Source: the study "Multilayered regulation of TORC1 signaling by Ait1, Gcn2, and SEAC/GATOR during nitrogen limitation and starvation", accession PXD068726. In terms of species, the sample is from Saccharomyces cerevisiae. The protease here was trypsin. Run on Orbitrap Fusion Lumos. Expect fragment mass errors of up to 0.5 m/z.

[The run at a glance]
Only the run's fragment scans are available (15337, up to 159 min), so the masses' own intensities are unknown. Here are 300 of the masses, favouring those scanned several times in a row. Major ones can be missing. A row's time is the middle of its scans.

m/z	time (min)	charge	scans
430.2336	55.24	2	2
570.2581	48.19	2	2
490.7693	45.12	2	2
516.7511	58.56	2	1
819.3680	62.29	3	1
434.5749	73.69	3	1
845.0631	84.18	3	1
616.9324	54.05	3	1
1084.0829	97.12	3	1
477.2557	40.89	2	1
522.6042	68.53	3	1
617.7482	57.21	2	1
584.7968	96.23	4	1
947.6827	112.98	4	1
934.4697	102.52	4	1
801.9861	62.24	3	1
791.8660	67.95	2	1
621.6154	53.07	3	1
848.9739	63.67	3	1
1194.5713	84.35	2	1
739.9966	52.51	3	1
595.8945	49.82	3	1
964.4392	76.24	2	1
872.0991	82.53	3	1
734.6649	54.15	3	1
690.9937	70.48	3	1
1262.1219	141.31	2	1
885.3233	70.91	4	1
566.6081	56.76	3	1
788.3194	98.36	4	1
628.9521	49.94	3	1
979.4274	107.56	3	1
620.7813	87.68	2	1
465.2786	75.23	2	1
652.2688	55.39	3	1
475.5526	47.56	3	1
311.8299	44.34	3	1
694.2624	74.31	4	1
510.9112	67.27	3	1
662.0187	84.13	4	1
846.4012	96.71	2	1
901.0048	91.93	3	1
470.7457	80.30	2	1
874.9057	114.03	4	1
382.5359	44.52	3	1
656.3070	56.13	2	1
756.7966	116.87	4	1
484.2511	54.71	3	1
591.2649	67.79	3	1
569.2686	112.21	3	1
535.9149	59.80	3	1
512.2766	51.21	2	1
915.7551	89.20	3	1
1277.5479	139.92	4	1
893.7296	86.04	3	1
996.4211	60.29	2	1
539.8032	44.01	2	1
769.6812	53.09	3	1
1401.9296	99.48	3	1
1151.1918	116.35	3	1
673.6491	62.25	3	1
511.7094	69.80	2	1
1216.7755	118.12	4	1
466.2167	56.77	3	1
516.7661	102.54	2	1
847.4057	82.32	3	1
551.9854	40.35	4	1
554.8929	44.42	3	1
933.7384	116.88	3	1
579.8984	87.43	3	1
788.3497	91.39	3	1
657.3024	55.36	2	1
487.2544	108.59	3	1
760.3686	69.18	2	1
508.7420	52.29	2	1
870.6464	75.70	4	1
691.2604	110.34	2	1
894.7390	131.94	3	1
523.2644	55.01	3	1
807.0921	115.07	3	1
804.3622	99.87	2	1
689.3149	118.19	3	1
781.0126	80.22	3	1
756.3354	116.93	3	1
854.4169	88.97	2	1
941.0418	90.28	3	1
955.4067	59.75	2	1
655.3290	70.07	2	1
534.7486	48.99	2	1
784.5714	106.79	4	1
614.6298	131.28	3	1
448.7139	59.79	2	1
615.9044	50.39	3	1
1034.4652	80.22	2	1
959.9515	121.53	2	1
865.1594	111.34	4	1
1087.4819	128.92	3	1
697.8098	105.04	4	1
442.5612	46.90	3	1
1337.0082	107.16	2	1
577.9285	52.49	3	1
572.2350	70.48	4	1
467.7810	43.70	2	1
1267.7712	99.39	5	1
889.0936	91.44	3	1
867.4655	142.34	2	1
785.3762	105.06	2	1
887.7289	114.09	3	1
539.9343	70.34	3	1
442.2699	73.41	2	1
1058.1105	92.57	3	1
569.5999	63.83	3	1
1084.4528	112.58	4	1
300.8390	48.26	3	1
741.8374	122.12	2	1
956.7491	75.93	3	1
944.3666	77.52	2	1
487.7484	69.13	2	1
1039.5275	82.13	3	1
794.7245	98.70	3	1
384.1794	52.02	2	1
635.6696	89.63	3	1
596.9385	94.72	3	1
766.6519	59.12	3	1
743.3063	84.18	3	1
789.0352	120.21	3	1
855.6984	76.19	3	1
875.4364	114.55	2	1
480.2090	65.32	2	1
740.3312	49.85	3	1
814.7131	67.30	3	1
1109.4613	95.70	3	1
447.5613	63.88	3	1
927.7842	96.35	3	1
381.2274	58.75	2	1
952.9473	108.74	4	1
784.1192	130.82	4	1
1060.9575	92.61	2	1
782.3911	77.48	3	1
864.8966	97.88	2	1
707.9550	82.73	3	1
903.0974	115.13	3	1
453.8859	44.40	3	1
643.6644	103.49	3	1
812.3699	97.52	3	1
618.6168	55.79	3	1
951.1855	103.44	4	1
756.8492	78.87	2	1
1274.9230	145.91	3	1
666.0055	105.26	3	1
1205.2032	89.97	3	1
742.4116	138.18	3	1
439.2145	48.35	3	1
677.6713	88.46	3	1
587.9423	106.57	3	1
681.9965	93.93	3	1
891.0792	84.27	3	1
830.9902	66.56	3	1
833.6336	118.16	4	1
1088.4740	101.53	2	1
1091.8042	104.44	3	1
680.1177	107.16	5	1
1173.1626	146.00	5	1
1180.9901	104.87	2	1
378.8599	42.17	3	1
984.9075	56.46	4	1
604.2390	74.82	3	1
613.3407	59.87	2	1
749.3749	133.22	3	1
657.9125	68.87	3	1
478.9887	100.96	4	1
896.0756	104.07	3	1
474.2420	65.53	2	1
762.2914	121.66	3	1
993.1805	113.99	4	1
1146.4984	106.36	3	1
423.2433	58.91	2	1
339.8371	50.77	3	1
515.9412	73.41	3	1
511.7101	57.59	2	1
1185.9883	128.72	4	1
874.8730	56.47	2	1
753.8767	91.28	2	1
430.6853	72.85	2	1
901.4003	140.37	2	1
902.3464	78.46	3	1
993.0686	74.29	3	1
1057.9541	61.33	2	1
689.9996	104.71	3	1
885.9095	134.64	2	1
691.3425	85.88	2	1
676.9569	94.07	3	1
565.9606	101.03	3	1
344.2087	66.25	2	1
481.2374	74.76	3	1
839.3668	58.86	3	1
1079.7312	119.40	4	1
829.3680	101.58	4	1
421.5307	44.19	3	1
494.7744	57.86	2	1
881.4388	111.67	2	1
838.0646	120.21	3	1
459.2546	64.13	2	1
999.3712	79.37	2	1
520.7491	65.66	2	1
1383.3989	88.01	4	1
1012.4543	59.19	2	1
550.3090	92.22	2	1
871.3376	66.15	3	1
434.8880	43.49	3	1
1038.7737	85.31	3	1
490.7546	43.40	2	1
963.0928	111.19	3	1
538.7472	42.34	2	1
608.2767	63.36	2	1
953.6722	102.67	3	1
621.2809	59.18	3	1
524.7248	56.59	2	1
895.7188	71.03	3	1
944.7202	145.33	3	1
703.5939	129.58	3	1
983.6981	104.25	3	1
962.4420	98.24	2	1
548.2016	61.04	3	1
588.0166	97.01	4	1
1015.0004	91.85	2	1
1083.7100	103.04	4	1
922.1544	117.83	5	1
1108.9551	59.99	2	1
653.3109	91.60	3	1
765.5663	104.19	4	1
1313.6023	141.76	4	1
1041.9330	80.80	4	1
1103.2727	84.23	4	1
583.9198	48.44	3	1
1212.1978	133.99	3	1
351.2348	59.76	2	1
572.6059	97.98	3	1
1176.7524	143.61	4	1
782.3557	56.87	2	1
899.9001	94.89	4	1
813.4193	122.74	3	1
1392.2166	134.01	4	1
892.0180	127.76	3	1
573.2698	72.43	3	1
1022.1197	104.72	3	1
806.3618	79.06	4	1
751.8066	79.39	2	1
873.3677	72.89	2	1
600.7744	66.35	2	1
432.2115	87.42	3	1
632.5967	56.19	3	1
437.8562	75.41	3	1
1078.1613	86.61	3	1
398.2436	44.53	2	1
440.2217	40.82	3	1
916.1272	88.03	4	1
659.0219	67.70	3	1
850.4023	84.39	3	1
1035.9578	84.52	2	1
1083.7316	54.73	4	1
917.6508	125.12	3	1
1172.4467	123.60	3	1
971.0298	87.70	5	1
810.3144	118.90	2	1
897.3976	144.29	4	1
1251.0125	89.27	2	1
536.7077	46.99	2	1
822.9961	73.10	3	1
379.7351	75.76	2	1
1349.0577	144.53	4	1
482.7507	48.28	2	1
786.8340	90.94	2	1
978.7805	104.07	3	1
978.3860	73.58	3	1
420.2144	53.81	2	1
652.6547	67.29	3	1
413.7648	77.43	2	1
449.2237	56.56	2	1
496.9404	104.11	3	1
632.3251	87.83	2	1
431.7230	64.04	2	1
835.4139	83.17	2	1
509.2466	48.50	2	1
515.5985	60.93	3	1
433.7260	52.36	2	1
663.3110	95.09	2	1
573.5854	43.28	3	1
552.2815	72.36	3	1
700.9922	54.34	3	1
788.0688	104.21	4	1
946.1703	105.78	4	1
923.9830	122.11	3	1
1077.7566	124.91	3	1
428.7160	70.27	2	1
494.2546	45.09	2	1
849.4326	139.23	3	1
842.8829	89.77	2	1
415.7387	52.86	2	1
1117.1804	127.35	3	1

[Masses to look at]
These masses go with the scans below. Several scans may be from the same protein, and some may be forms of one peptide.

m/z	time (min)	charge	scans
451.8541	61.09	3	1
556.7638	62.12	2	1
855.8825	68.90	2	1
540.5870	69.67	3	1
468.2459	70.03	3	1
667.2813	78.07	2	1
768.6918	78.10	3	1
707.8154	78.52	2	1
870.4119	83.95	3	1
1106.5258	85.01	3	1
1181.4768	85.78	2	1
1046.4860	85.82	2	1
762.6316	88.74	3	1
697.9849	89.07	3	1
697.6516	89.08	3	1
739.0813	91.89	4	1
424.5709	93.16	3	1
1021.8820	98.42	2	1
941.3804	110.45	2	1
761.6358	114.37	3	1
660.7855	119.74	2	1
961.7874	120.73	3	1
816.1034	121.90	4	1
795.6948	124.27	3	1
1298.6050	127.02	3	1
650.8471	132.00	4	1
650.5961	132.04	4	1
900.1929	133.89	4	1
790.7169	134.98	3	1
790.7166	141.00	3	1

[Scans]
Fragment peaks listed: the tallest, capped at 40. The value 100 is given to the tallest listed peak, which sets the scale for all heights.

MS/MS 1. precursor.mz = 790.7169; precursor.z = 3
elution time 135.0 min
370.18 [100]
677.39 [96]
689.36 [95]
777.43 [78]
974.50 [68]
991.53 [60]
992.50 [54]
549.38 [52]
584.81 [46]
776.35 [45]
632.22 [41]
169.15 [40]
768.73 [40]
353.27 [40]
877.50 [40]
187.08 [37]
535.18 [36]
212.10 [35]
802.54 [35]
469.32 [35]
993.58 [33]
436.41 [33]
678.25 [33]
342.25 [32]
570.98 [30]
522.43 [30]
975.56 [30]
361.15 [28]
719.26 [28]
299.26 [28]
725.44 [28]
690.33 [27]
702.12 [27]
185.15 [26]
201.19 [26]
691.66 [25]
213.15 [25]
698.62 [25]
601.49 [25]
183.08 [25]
Fragment assignments:
185.15: b2
299.26: b3
370.18: b4
436.41: y3
469.32: b5
549.38: y4
601.49: y10^2
632.22: b6
677.39: y5
678.25: y5 M+1
698.62: b14-H3PO4^2
719.26: b7
776.35: y6
877.50: y7
991.53: y8
Call: SPNAVYSPGES(ph)PLNTVQLFNR
Posterior probability: 90%
Alternatives: SPNAVYS(ph)PGESPLNTVQLFNR (10%)

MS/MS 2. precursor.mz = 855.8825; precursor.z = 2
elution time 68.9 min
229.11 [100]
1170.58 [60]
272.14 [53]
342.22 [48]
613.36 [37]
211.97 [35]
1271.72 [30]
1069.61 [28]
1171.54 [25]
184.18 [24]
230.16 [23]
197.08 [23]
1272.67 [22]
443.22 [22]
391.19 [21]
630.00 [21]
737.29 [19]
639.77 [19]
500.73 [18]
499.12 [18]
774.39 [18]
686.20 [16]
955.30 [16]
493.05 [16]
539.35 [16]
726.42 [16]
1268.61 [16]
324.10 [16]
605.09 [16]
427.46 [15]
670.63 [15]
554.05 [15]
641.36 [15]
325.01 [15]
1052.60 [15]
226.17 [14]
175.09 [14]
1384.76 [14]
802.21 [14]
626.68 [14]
Fragment assignments:
175.09: y1
211.97: b2-NH3
229.11: b2
272.14: y2
324.10: b3-H2O
342.22: b3
443.22: b4
613.36: y6-H3PO4
641.36: b6-H2O
726.42: y7-H3PO4
1052.60: y9
1069.61: y10-H3PO4
1170.58: y11-H3PO4
1171.54: y11-H3PO4 M+1
1268.61: y11
1271.72: y12-H3PO4
1384.76: y13-H3PO4
Call: NNITTDNNINSAS(ph)PR
Posterior probability: 95%
Alternatives: NNITTDNNINS(ph)ASPR (5%)

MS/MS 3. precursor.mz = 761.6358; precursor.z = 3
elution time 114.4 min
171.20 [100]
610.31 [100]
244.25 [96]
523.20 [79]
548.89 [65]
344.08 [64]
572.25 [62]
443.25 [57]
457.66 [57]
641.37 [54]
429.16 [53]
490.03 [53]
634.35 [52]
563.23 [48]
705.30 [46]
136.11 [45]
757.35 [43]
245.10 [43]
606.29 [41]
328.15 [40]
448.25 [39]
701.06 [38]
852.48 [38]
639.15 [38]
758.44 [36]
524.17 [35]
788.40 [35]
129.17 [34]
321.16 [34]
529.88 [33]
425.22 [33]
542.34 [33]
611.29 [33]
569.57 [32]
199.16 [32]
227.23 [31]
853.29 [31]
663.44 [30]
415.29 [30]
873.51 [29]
Fragment assignments:
171.20: a2
199.16: b2
321.16: y3
429.16: b4
523.20: y5
524.17: y5 M+1
542.34: b5 or b10-H3PO4^2
610.31: y6
611.29: y6 M+1
757.35: y7
788.40: b14-H3PO4^2
Call: VVDDLIEDS(ph)DDDDFSSDSSK
Posterior probability: 90%

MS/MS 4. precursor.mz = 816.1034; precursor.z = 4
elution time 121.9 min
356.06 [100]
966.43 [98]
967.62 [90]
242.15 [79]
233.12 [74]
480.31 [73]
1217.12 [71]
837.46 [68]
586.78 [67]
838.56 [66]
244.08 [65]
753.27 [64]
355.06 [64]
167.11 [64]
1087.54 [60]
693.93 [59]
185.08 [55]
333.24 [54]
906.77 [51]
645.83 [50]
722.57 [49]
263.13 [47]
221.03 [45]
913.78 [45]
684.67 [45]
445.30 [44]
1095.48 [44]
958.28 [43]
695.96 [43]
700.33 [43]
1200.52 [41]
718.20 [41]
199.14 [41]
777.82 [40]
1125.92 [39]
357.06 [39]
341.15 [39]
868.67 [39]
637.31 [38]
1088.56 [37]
Fragment assignments:
167.11: y3^2
233.12: a2
333.24: y3
480.31: y4
722.57: y6
837.46: y7
966.43: y8 or y16^2
1095.48: y9
Call: EMLQANAMGLRDEEAPS(ph)ENEEDELFGEK
Posterior probability: 90%

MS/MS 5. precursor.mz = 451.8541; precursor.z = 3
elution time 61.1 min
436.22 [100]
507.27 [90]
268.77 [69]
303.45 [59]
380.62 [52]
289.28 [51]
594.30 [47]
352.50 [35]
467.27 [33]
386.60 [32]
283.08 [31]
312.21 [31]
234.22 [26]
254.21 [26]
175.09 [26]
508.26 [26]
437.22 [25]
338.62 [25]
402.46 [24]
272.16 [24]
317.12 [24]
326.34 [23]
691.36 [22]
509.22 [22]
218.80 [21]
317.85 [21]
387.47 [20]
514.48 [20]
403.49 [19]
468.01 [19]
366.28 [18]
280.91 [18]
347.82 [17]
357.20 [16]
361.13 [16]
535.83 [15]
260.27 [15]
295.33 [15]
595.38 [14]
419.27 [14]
Fragment assignments:
175.09: y1
218.80: y3^2
254.21: y4^2
272.16: y2-NH3
283.08: b5-H3PO4^2
289.28: y2
312.21: a3
380.62: b6^2
436.22: y3
437.22: y3 M+1
507.27: y4
508.26: y4 M+1
594.30: y5
595.38: y5 M+1
691.36: y6
Call: S(ph)ATRS(ph)PSAFNR
Posterior probability: 65%
Alternatives: S(ph)AT(ph)RSPSAFNR (25%); SAT(ph)RS(ph)PSAFNR (5%)

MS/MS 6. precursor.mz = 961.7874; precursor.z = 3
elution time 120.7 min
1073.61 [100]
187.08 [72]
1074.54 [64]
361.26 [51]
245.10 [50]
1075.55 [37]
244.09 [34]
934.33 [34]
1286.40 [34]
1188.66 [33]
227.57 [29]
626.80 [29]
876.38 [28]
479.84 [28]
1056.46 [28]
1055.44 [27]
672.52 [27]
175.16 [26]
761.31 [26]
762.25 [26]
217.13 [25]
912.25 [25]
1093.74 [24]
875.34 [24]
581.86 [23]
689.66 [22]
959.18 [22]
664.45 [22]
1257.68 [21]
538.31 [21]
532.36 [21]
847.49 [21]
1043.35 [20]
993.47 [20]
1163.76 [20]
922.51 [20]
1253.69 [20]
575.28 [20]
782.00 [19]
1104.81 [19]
Fragment assignments:
175.16: y1
187.08: a2
361.26: y3
532.36: a5
575.28: y5
761.31: y7
875.34: y8
934.33: y17-H3PO4^2
1073.61: y10
1104.81: y19^2 or b19^2
1163.76: y21-H3PO4^2
1188.66: y11
1257.68: b11-H3PO4
1286.40: y22^2
Call: TLPFTDDQRS(ph)NPELDPTNSVVDVSR selected as M+1
Posterior probability: 75%
Alternatives: TLPFT(ph)DDQRSNPELDPTNSVVDVSR selected as M+1 (15%); T(ph)LPFTDDQRSNPELDPTNSVVDVSR selected as M+1 (10%)

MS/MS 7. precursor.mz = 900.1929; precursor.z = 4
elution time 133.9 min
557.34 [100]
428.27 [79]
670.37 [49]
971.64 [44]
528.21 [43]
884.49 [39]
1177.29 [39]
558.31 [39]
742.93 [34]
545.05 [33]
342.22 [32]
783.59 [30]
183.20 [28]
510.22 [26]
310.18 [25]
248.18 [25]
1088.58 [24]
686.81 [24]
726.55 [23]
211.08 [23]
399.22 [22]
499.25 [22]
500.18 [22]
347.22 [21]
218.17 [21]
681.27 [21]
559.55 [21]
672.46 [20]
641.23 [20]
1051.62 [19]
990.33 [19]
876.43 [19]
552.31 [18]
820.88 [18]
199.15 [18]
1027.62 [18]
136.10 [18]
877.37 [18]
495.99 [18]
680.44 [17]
Fragment assignments:
248.18: y2
347.22: y3
557.34: y5
558.31: y5 M+1
670.37: y6
783.59: y7
884.49: y8
971.64: y9
Call: TSHKMS(ph)PTSSIIGIPEDGELS(ph)GNQSTILPIVTK
Posterior probability: 10%
Alternatives: TSHKMSPTSS(ph)IIGIPEDGELS(ph)GNQSTILPIVTK (10%); T(ph)SHKMS(ph)PTSSIIGIPEDGELSGNQSTILPIVTK (10%); TSHKMSPTS(ph)SIIGIPEDGELS(ph)GNQSTILPIVTK (5%)

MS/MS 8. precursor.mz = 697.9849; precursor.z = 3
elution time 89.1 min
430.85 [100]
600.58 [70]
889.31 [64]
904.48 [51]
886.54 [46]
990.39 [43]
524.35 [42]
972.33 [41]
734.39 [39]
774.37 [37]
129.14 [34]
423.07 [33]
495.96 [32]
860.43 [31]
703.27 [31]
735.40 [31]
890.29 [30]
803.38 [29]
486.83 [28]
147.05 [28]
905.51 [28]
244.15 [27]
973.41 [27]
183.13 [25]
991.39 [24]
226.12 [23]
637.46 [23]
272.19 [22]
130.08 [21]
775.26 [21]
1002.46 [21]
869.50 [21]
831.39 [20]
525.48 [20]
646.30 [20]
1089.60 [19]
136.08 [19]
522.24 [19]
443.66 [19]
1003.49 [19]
Fragment assignments:
129.14: y1-H2O
147.05: y1
423.07: y3
486.83: b10-H2O^2
495.96: b10^2
524.35: y4
525.48: y4 M+1
637.46: y5
646.30: b6
703.27: b7
734.39: y6
774.37: b8
775.26: b8 M+1
803.38: y7-H3PO4
831.39: y15^2
889.31: b9
890.29: b9 M+1
904.48: y8-H3PO4
905.51: y8-H3PO4 M+1
990.39: b10
991.39: b10 M+1
1002.46: y8
1089.60: b11
Call: KGDEESGADTVTS(ph)PITFEK selected as M+1
Posterior probability: 95%

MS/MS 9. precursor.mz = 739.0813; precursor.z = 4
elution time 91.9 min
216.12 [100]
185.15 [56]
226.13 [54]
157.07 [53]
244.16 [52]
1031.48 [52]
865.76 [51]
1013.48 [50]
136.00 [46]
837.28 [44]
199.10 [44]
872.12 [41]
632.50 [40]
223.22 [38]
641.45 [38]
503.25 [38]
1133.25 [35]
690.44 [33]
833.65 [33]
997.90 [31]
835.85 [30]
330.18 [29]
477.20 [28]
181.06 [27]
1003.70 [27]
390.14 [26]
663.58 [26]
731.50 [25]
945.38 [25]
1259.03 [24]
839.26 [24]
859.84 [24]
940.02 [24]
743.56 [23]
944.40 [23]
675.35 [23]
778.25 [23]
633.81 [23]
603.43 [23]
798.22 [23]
Fragment assignments:
136.00: imm. Y
157.07: y1-H2O
216.12: a2
226.13: b2-H2O
244.16: b2
390.14: y3
477.20: y12-H3PO4^3
503.25: y4
632.50: y5
633.81: y10^2
675.35: y18-H3PO4^3
743.56: y13-H3PO4^2 or y6-H2O
833.65: b7
835.85: y14^2
839.26: y22-H3PO4^3
872.12: y22^3
940.02: y16^2
944.40: y8-H3PO4 or b8-NH3
1133.25: y20-H3PO4^2
Call: NEPSYELQNAHSGLFHSS(ph)NEELTNR
Posterior probability: 60%
Alternatives: NEPSYELQNAHSGLFHS(ph)SNEELTNR (40%)

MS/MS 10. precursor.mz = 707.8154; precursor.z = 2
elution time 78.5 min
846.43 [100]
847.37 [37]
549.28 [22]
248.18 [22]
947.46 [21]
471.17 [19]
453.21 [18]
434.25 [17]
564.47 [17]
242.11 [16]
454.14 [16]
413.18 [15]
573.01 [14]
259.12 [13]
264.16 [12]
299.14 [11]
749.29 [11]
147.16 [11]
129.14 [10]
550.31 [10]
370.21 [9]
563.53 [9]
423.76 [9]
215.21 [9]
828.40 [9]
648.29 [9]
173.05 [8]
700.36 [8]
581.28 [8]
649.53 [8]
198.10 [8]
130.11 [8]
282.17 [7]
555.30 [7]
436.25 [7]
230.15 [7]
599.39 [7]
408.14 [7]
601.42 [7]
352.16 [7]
Fragment assignments:
129.14: y1-H2O
147.16: y1
173.05: b2
230.15: y2-H2O
242.11: b3-H3PO4
248.18: y2
370.21: b4-H3PO4
423.76: y8^2
434.25: y4
471.17: b5-H3PO4
549.28: y5
550.31: y5 M+1
573.01: y11-H3PO4^2
601.42: y12-H3PO4^2
648.29: y6 or b6-H2O
749.29: y7 or b7-H2O
828.40: y8-H2O
846.43: y8
847.37: y8 M+1
947.46: y9
Call: DGS(ph)QTPTVDSVTK
Posterior probability: 98%

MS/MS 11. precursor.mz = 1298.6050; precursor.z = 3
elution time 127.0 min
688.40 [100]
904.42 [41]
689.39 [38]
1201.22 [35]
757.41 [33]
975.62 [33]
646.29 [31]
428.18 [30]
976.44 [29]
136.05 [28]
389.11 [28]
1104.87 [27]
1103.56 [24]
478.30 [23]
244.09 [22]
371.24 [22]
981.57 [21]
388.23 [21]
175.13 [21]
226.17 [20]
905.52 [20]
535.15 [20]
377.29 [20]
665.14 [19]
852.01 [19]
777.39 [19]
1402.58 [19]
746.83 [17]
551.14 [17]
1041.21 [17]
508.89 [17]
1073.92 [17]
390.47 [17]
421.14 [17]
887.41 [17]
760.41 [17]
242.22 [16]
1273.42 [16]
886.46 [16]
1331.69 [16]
Fragment assignments:
136.05: imm. Y
175.13: y1
226.17: b2-H2O
244.09: b2
377.29: y3
389.11: b3-H2O
428.18: y7^2
478.30: y4
535.15: b4
646.29: b5-H2O
688.40: y6
689.39: y6 M+1
757.41: y7-H3PO4
760.41: b6-NH3
777.39: b6
887.41: y18-H3PO4^2
904.42: y8-H3PO4 or b8-NH3
975.62: y9-H3PO4
1103.56: y11-H3PO4
1104.87: b20^2
1331.69: y13-H3PO4
Call: ENYQELGSLQSSSQTQLENANAANNGAAFS(ph)PLTTTR selected as M+1
Posterior probability: 85%

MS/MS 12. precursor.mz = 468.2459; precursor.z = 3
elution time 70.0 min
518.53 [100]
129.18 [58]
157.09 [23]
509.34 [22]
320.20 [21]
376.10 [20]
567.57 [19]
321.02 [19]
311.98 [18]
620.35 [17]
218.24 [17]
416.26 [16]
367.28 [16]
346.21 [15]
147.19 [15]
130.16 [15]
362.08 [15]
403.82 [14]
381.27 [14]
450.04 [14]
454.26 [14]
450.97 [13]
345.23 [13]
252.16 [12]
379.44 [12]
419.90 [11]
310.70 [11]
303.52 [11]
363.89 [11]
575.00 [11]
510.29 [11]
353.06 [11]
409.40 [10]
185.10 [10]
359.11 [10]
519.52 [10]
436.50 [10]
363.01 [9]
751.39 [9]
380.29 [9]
Fragment assignments:
129.18: a2 or y1-H2O
147.19: y1
157.09: b2
218.24: y2
252.16: b3-H2O
367.28: b4
416.26: y4
454.26: y8^2
518.53: y10-H3PO4^2 or y9^2
567.57: y10^2
575.00: y11-H3PO4^2
751.39: y7
Call: GVIPERAPS(ph)PTAK
Posterior probability: 98%

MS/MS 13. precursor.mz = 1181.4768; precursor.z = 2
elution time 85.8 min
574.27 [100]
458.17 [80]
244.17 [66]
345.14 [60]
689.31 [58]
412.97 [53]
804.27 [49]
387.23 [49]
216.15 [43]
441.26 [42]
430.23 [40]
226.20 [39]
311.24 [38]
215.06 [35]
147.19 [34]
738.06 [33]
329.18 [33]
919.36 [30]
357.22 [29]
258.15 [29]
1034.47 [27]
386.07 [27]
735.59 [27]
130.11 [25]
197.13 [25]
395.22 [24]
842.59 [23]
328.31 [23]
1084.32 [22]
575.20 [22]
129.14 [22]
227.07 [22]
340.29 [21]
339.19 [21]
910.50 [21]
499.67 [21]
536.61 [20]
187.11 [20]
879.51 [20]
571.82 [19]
Fragment assignments:
129.14: y1-H2O
130.11: y1-NH3
147.19: y1
187.11: a2
197.13: b2-H2O
215.06: b2
258.15: y2-H2O
329.18: b3
386.07: y3-H2O
430.23: a4
441.26: b4-NH3
458.17: b4
574.27: y5
575.20: y5 M+1
689.31: y6
804.27: y7
910.50: b8
919.36: y8
1034.47: y9
1084.32: b10
Call: ITNEIDS(ph)GSSNEDDDDGLQEK selected as M+1
Posterior probability: 60%
Alternatives: ITNEIDSGSS(ph)NEDDDDGLQEK selected as M+1 (20%); ITNEIDSGS(ph)SNEDDDDGLQEK selected as M+1 (15%)

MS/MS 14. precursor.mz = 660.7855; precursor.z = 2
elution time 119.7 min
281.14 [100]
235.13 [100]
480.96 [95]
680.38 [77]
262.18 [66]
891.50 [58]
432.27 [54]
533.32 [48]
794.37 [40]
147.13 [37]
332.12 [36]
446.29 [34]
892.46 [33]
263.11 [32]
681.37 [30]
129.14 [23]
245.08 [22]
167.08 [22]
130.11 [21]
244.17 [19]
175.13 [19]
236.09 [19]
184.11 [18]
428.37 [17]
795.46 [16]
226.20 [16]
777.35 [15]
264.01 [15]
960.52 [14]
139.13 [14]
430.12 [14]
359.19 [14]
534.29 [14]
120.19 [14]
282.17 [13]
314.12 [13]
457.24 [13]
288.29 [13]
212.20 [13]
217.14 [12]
Fragment assignments:
120.19: imm. F
129.14: y1-H2O
147.13: y1
235.13: a2
244.17: y2-H2O
245.08: b2-H2O
262.18: y2
332.12: b3-H3PO4
430.12: b3
432.27: y4
446.29: y8^2
480.96: y9-H3PO4^2
533.32: y5
534.29: y5 M+1
680.38: y6
681.37: y6 M+1
777.35: y7-NH3
794.37: y7
795.46: y7 M+1
891.50: y8
892.46: y8 M+1
960.52: y9-H3PO4
Call: DFS(ph)PNFTGIDK
Posterior probability: 99%

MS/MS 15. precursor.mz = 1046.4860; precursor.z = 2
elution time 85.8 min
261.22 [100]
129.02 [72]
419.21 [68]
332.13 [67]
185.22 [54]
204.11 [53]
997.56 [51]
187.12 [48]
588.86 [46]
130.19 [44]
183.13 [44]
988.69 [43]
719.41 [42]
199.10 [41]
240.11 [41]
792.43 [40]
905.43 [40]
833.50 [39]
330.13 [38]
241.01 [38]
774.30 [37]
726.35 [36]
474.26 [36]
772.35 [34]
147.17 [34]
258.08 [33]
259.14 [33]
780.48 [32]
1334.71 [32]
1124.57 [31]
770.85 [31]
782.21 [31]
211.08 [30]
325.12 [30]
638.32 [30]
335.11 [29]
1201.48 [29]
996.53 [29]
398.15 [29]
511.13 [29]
Fragment assignments:
147.17: y1
183.13: b2-H3PO4
204.11: y2
261.22: y3
332.13: y4
419.21: y5
833.50: y9
996.53: y10
997.56: prec-H3PO4^2
1124.57: y11
1334.71: y13
Call: LS(ph)SDSTSPIKYEADVSAGGK
Posterior probability: 45%
Alternatives: LSSDSTS(ph)PIKYEADVSAGGK (25%); LSS(ph)DSTSPIKYEADVSAGGK (15%); LSSDS(ph)TSPIKYEADVSAGGK (10%)

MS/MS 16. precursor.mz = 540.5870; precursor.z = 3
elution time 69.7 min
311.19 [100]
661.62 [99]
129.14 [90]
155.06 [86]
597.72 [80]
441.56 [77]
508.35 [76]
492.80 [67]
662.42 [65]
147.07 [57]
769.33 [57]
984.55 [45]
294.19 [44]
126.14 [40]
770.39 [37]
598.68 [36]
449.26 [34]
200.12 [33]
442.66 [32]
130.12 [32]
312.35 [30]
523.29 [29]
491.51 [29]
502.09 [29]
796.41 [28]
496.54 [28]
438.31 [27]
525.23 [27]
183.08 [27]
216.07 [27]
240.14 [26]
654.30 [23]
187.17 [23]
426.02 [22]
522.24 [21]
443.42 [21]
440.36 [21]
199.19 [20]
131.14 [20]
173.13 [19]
Fragment assignments:
129.14: y1-H2O
147.07: y1
183.08: b2-H3PO4
294.19: y2
311.19: b3-H3PO4
426.02: b7^2
438.31: y4
440.36: y8-H2O^2
449.26: y8^2
492.80: y9^2
508.35: prec-H3PO4^3
525.23: y5
654.30: y6
769.33: y7
984.55: y9
Call: S(ph)LQQVSKDESSGFK
Posterior probability: 95%

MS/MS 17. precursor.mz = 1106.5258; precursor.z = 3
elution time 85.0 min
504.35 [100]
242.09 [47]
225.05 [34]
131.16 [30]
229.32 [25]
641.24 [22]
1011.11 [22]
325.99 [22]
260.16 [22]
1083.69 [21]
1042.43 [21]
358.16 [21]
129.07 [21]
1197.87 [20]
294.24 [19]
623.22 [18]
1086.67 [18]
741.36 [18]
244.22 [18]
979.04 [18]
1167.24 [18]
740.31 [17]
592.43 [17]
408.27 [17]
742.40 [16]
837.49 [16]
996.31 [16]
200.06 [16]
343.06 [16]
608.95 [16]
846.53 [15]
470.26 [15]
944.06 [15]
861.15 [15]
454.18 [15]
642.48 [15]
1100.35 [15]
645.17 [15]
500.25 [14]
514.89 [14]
Fragment assignments:
129.07: y1-H2O
225.05: b2-NH3
242.09: b2
260.16: y2
470.26: b4
504.35: y4
641.24: y5
740.31: b7-H2O
741.36: b7-NH3
996.31: y8
1083.69: y9
1100.35: prec-H2O^3
1197.87: y10
Call: LQNNNSSSSAMNITNNNNSNNSNIQHPFLK selected as M+1
Posterior probability: 40%
Alternatives: LQNNNSSSSAMNITNNNNSN(deam)NSNIQHPFLK (10%); LQNNNSSSSAMNITNNNNSNN(deam)SNIQHPFLK (5%); LQNNNSSSSAMNITNN(deam)NNSNNSNIQHPFLK (5%)

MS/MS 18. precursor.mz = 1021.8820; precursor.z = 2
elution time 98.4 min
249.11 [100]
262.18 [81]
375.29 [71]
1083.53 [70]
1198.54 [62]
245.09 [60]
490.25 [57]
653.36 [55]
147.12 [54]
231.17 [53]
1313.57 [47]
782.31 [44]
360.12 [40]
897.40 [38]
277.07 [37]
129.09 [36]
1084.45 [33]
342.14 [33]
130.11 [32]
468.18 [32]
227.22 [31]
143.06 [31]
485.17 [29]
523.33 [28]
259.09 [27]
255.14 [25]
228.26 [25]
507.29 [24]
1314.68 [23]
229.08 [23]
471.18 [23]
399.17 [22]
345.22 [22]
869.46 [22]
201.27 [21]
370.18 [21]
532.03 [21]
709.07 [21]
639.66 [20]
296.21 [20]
Fragment assignments:
129.09: y1-H2O
147.12: y1
249.11: a2
259.09: b2-H2O
262.18: y2
277.07: b2
360.12: b3-H3PO4
375.29: y3
490.25: y4
653.36: y5
782.31: y6
897.40: y7
1083.53: y9
1084.45: y9 M+1
1198.54: y10
1313.57: y11
1314.68: y11 M+1
Call: EFT(ph)GSQDDGEDEYDLDK
Posterior probability: 50%
Alternatives: EFTGS(ph)QDDGEDEYDLDK (45%)

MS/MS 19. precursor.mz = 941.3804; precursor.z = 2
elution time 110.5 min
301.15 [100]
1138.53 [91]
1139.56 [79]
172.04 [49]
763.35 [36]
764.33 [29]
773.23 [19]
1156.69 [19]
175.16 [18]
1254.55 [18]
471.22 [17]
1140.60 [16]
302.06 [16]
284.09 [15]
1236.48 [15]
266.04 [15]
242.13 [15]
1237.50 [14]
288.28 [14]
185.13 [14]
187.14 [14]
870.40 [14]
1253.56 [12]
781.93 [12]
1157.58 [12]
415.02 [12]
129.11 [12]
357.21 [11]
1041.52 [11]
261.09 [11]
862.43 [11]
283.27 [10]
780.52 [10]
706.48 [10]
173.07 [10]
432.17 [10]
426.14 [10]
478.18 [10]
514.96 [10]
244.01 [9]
Fragment assignments:
172.04: b2
175.16: y1
283.27: b3-H2O
284.09: b3-NH3
288.28: y2
301.15: b3
357.21: y3-H3PO4
415.02: b4-NH3
432.17: b4
471.22: y4-H3PO4
763.35: y6-H3PO4
1041.52: y8-H3PO4
1138.53: y9-H3PO4
1236.48: y9
1237.50: y9 M+1
1253.56: y10-H3PO4
Call: NGEMVDPYDYENS(ph)LR
Posterior probability: 99%

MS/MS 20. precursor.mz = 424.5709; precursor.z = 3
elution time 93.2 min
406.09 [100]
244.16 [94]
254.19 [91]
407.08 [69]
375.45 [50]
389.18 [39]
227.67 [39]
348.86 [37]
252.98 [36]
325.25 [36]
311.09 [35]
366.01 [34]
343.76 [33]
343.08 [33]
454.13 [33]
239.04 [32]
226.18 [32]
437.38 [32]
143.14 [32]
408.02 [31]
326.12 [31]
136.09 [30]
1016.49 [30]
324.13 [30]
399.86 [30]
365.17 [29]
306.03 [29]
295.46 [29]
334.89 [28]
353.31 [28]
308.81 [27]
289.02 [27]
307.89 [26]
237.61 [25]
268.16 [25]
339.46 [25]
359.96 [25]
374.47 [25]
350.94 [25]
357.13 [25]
Fragment assignments:
226.18: a2 or y2-H2O
227.67: y4^2
244.16: y2
254.19: b2
268.16: b4^2
353.31: b6^2
357.13: y3
454.13: y4
Call: RPS(ph)NIGLPLPK
Posterior probability: 98%

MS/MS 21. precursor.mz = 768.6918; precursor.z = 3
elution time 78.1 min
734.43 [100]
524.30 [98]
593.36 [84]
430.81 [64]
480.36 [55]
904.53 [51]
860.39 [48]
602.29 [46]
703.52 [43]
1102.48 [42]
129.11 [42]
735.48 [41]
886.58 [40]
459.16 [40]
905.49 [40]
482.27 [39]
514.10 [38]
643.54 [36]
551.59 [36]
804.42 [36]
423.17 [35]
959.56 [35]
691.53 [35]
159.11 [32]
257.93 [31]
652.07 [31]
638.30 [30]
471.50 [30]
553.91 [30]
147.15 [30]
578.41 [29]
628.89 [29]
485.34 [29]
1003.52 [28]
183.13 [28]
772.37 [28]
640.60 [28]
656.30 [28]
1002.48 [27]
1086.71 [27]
Fragment assignments:
129.11: y1-H2O
147.15: y1
257.93: b5^2
423.17: y3
485.34: b10-H2O^2
524.30: y4
551.59: b11^2 or y9^2
602.29: b12^2 or y10^2
652.07: b13^2
734.43: y6
735.48: y6 M+1
772.37: b7
904.53: y8-H3PO4 or y17-H3PO4^2
1002.48: y8
1003.52: y9-H3PO4
1102.48: b11
Call: GRKGDEESGADTVTS(ph)PITFEK
Posterior probability: 85%
Alternatives: GRKGDEESGADTVT(ph)SPITFEK (10%)

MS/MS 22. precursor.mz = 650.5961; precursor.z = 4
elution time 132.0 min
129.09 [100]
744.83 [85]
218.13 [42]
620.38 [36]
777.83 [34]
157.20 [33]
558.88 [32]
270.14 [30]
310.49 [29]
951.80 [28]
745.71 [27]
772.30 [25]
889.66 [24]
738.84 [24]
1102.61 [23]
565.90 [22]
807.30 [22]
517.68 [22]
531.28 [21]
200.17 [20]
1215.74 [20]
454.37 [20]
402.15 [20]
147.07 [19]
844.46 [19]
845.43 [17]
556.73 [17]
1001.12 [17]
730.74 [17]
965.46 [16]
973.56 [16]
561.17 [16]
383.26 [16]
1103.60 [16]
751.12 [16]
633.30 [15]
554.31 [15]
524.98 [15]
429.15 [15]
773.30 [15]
Relative to scan 12, the neutral mass is about 1196.64 Da heavier. Recurring here: that scan's b2, y1 and y2.
Fragment assignments:
129.09: a2 or y1-H2O
147.07: y1
157.20: b2
200.17: y2-H2O
218.13: y2
270.14: b3
402.15: y4
531.28: y5
744.83: y21-H3PO4^3 or y20^3
777.83: y21^3
807.30: y15^2
844.46: y8
965.46: y18-H2O^2
973.56: y9
1102.61: y10
1103.60: y10 M+1
1215.74: y11
Call: GVIPERAPS(ph)PTAKLEEALEEAIAK
Posterior probability: 90%
Alternatives: GVIPERAPSPT(ph)AKLEEALEEAIAK (5%)

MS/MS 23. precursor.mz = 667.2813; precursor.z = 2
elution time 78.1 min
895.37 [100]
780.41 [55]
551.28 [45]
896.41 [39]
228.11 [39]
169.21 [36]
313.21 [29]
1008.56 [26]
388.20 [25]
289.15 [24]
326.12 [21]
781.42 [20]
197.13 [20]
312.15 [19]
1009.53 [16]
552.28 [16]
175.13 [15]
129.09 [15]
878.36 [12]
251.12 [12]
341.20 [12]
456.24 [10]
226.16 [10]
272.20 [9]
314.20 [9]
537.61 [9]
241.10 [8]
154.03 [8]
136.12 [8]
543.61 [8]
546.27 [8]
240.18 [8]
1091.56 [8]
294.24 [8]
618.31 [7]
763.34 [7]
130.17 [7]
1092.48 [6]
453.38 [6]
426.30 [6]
Fragment assignments:
136.12: imm. Y
175.13: y1
228.11: b3-H3PO4
272.20: y2-NH3
289.15: y2
326.12: b3
341.20: b4-H3PO4
388.20: y3
456.24: b5-H3PO4
546.27: y9-H3PO4^2
551.28: y4
552.28: y4 M+1
763.34: y6-NH3
780.41: y6
781.42: y6 M+1
878.36: y7-NH3
895.37: y7
896.41: y7 M+1
1008.56: y8
1009.53: y8 M+1
1091.56: y9-H3PO4
1092.48: y9-H3PO4 M+1
Call: SGT(ph)LDNDYVNR
Posterior probability: 70%
Alternatives: S(ph)GTLDNDYVNR (30%)

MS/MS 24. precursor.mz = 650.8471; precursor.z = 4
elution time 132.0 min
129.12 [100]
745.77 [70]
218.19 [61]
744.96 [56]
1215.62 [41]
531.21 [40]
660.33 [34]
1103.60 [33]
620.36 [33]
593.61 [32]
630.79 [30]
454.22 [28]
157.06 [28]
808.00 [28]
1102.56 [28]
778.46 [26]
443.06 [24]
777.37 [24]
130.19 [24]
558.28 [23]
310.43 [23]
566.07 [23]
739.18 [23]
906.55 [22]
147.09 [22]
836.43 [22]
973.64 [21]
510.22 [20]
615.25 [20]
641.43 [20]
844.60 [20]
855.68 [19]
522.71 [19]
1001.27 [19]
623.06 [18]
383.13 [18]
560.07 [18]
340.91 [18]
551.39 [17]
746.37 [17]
Fragment assignments:
129.12: a2 or y1-H2O
147.09: y1
157.06: b2
218.19: y2
531.21: y5
660.33: y6
744.96: y20^3 or y21-H3PO4^3
777.37: y21^3
844.60: y8
973.64: y9
1102.56: y10
1215.62: y11
Call: GVIPERAPS(ph)PTAKLEEALEEAIAK selected as M+1
Posterior probability: 75%
Alternatives: GVIPERAPSPT(ph)AKLEEALEEAIAK selected as M+1 (20%)

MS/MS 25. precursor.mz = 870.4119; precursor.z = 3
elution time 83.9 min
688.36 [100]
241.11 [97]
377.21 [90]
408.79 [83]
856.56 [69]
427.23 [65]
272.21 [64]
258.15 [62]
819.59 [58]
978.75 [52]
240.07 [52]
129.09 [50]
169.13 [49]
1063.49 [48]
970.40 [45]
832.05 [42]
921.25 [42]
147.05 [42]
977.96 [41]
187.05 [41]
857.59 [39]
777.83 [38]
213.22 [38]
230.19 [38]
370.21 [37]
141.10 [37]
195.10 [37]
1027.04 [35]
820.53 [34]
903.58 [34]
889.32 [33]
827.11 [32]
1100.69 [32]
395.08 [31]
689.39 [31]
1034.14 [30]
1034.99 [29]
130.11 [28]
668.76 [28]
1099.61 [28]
Fragment assignments:
129.09: y1-H2O
147.05: y1
230.19: a2
240.07: b2-H2O
241.11: b2-NH3
258.15: b2
377.21: y3
688.36: y6
689.39: y6 M+1
856.56: y8
857.59: y8 M+1
970.40: y17^2
1027.04: y18^2
Call: QEEGLNSTVAEREET(ph)PAPTITEK
Posterior probability: 80%
Alternatives: QEEGLNST(ph)VAEREETPAPTITEK (5%)

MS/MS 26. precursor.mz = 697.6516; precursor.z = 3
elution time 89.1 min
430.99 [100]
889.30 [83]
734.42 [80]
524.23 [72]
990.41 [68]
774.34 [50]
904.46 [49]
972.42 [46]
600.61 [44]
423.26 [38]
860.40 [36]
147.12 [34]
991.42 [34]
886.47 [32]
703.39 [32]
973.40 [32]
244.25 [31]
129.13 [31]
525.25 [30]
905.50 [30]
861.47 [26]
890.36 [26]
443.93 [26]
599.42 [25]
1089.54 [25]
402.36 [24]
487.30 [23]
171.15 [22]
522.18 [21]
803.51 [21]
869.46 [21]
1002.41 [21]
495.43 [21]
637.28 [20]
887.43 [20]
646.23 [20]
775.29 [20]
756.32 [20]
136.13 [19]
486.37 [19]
Against scan 21, this peptide measures about 213.12 Da lighter. Recurring here: that scan's y1, y3, y4, y6 and y8. Moved by the same mass: scan 21's b11 to 889.30 (b9 here).
Fragment assignments:
129.13: y1-H2O
147.12: y1
402.36: y7-H3PO4^2
423.26: y3
524.23: y4
525.25: y4 M+1
637.28: y5
646.23: b6
703.39: b7
734.42: y6
756.32: b8-H2O
774.34: b8
775.29: b8 M+1
803.51: y7-H3PO4
889.30: b9
890.36: b9 M+1
904.46: y8-H3PO4 or y17-H3PO4^2
972.42: b10-H2O or b18^2
990.41: b10
991.42: b10 M+1
1002.41: y8
1089.54: b11
Call: KGDEESGADTVTS(ph)PITFEK
Posterior probability: 95%

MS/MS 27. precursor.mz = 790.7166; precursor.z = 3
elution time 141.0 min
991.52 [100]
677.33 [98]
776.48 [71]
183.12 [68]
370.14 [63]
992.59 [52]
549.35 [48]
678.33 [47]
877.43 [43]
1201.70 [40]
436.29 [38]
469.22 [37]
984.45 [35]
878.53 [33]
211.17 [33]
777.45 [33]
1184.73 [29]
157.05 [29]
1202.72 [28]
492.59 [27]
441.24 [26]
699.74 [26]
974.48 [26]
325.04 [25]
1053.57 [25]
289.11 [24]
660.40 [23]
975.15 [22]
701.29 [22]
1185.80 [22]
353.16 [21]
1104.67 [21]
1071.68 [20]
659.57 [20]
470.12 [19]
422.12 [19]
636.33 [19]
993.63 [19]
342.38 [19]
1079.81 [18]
The same precursor as scan 1, but 6 min later. A modification may sit on another residue here, which would move the fragments between the two sites. The peaks in common include that scan's b4, b5, y3, y4, y5, y6, y7 and y8.
Fragment assignments:
157.05: a2 or y1-H2O
289.11: y2
353.16: b4-NH3
370.14: b4
436.29: y3
441.24: a5
469.22: b5
492.59: b10-H3PO4^2
549.35: y4
636.33: y11-NH3^2 or y11-H2O^2
660.40: y5-NH3
677.33: y5
678.33: y5 M+1
701.29: b7-H3PO4
776.48: y6
777.45: y6 M+1
877.43: y7
974.48: y8-NH3
984.45: b10-H3PO4
991.52: y8
992.59: y8 M+1
1104.67: y9
1201.70: y10
1202.72: y10 M+1
Call: SPNAVYS(ph)PGESPLNTVQLFNR
Posterior probability: 70%
Alternatives: SPNAVYSPGES(ph)PLNTVQLFNR (25%)

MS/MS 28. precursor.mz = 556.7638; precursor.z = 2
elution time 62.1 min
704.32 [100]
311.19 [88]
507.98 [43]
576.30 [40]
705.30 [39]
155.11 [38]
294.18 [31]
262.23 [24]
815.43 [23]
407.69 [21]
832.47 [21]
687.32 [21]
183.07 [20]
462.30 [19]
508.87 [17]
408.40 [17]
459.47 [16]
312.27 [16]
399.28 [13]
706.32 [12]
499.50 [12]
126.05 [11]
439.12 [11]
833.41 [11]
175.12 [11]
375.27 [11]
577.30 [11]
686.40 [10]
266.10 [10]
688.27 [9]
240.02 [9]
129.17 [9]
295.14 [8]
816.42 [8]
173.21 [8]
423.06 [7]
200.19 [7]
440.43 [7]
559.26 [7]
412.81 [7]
Fragment assignments:
175.12: y1
183.07: b2-H3PO4
262.23: y2
311.19: b3-H3PO4
375.27: y3
462.30: y4
507.98: prec-H3PO4^2
559.26: y5-NH3
576.30: y5
577.30: y5 M+1
686.40: y6-H2O
687.32: y6-NH3
688.27: y6-NH3 M+1
704.32: y6
705.30: y6 M+1
815.43: y7-NH3
816.42: y7-NH3 M+1
832.47: y7
Call: S(ph)LQQNSLSR
Posterior probability: 99%

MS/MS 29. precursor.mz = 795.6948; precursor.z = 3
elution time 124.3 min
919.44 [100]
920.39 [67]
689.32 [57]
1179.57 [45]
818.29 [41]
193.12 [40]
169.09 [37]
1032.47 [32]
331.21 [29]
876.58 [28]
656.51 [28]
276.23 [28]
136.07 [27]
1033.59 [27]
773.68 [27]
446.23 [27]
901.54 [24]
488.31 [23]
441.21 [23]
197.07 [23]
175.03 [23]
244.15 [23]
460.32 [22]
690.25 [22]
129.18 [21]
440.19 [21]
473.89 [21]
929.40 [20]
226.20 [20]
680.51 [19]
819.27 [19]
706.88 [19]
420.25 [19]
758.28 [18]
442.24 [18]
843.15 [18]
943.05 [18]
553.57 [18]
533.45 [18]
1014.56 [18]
Fragment assignments:
136.07: imm. Y
175.03: y1
193.12: a2
276.23: y2
446.23: y4
460.32: y7^2
689.32: y5
690.25: y5 M+1
818.29: y6
819.27: y6 M+1
919.44: y7
920.39: y7 M+1
1014.56: y8-H2O
1032.47: y8
1179.57: y9
Call: GYSENPVENSQFLTEY(ph)VATR selected as M+1
Posterior probability: 99%

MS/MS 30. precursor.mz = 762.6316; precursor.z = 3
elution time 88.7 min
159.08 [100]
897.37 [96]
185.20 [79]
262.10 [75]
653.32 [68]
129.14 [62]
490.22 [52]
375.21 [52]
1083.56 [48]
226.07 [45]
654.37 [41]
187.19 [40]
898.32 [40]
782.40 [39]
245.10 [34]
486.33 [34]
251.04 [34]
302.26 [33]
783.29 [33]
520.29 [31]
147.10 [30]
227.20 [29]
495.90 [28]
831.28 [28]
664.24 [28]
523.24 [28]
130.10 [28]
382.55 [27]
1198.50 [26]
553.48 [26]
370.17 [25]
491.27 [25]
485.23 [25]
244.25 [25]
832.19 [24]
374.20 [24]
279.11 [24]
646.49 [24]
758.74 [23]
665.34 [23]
Fragment assignments:
129.14: y1-H2O
147.10: y1
187.19: b3^2
226.07: b2-H2O
244.25: b2 or y2-H2O
262.10: y2
302.26: b5-H3PO4^2
374.20: b7-H3PO4^2
375.21: y3
490.22: y4
495.90: b9-H3PO4^2
520.29: b4
553.48: b10-H3PO4^2
646.49: b12-H3PO4^2
653.32: y5
782.40: y6
897.37: y7
898.32: y7 M+1
1083.56: y9
1198.50: y10
Call: DKEFT(ph)GSQDDGEDEYDLDK
Posterior probability: 55%
Alternatives: DKEFTGS(ph)QDDGEDEYDLDK (40%)

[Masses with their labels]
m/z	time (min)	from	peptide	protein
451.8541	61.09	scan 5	S(ph)ATRS(ph)PSAFNR (site uncertain)	TSL1
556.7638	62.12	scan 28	S(ph)LQQNSLSR	GLN3
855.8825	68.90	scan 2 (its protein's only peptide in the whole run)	NNITTDNNINSAS(ph)PR (site uncertain)	ASH1 (rests on one peptide)
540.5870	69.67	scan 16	S(ph)LQQVSKDESSGFK	YDR239C
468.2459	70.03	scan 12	GVIPERAPS(ph)PTAK	PLP2
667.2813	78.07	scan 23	SGT(ph)LDNDYVNR (site uncertain)	YDR239C
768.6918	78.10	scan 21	GRKGDEESGADTVTS(ph)PITFEK (site uncertain)	PIB2
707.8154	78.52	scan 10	DGS(ph)QTPTVDSVTK	TFG1
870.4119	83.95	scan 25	QEEGLNSTVAEREET(ph)PAPTITEK (site uncertain)	TFG1
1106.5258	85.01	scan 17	LQNNNSSSSAMNITNNNNSNNSNIQHPFLK selected as M+1 (only a guess)	GLN3, if the peptide is right
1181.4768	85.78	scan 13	ITNEIDS(ph)GSSNEDDDDGLQEK selected as M+1 (site uncertain)	YDR239C
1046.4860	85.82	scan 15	LS(ph)SDSTSPIKYEADVSAGGK (site uncertain)	GLN3
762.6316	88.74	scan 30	DKEFT(ph)GSQDDGEDEYDLDK (site uncertain)	MPP6
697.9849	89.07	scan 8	KGDEESGADTVTS(ph)PITFEK selected as M+1	PIB2
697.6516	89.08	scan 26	KGDEESGADTVTS(ph)PITFEK	PIB2
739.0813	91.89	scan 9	NEPSYELQNAHSGLFHSS(ph)NEELTNR (site uncertain)	CHS1
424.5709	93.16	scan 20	RPS(ph)NIGLPLPK	SSK2
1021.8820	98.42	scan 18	EFT(ph)GSQDDGEDEYDLDK (site uncertain)	MPP6
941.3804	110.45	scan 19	NGEMVDPYDYENS(ph)LR	CHS1
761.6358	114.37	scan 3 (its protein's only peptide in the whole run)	VVDDLIEDS(ph)DDDDFSSDSSK	DRE2 (rests on one peptide)
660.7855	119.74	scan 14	DFS(ph)PNFTGIDK	SSN2
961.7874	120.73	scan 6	TLPFTDDQRS(ph)NPELDPTNSVVDVSR selected as M+1 (site uncertain)	PIB2
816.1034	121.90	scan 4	EMLQANAMGLRDEEAPS(ph)ENEEDELFGEK	TFG1
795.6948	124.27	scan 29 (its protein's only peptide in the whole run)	GYSENPVENSQFLTEY(ph)VATR selected as M+1	SLT2 (rests on one peptide)
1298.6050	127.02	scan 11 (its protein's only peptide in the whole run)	ENYQELGSLQSSSQTQLENANAANNGAAFS(ph)PLTTTR selected as M+1	MED2 (rests on one peptide)
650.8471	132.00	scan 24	GVIPERAPS(ph)PTAKLEEALEEAIAK selected as M+1 (site uncertain)	PLP2
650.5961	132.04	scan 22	GVIPERAPS(ph)PTAKLEEALEEAIAK (site uncertain)	PLP2
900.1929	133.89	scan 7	TSHKMS(ph)PTSSIIGIPEDGELS(ph)GNQSTILPIVTK (only a guess)	COY1, if the peptide is right
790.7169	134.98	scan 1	SPNAVYSPGES(ph)PLNTVQLFNR (site uncertain)	SSK2
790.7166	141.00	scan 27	SPNAVYS(ph)PGESPLNTVQLFNR (site uncertain)	SSK2

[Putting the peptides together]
- Scans 1, 20 and 27: 2 peptides of MAP kinase kinase kinase SSK2 (SSK2, P53599). These scans cover residues 68-88 and 116-126 of its 1579 residues.
- Scans 4, 10 and 25: 3 peptides of Transcription initiation factor IIF subunit alpha (TFG1, P41895). These scans cover residues 196-208, 499-526 and 659-681 of its 735 residues.
- Scans 6, 8, 21 and 26: 3 peptides of Glutamine sensor PIB2 (PIB2, P53191). These scans cover residues 39-59 and 156-180 of its 635 residues.
- Scans 9 and 19: 2 peptides of Chitin synthase 1 (CHS1, P08004). These scans cover residues 18-42 and 258-272 of its 1131 residues.
- Scans 12, 22 and 24: 2 peptides of Phosducin-like protein 2 (PLP2, Q12017). These scans cover residues 27-50 of its 286 residues.
- Scans 13, 16 and 23: 3 peptides of Uncharacterized protein YDR239C (YDR239C, Q03780). These scans cover residues 313-326, 355-375 and 722-732 of its 787 residues.
- Scans 15 and 28: 2 peptides of Nitrogen regulatory protein GLN3 (GLN3, P18494). These scans cover residues 395-403 and 683-702 of its 730 residues. Scan 17 may belong here too.
- Scans 18 and 30: 2 peptides of M-phase phosphoprotein 6 homolog (MPP6, P53725). These scans cover residues 144-162 of its 186 residues.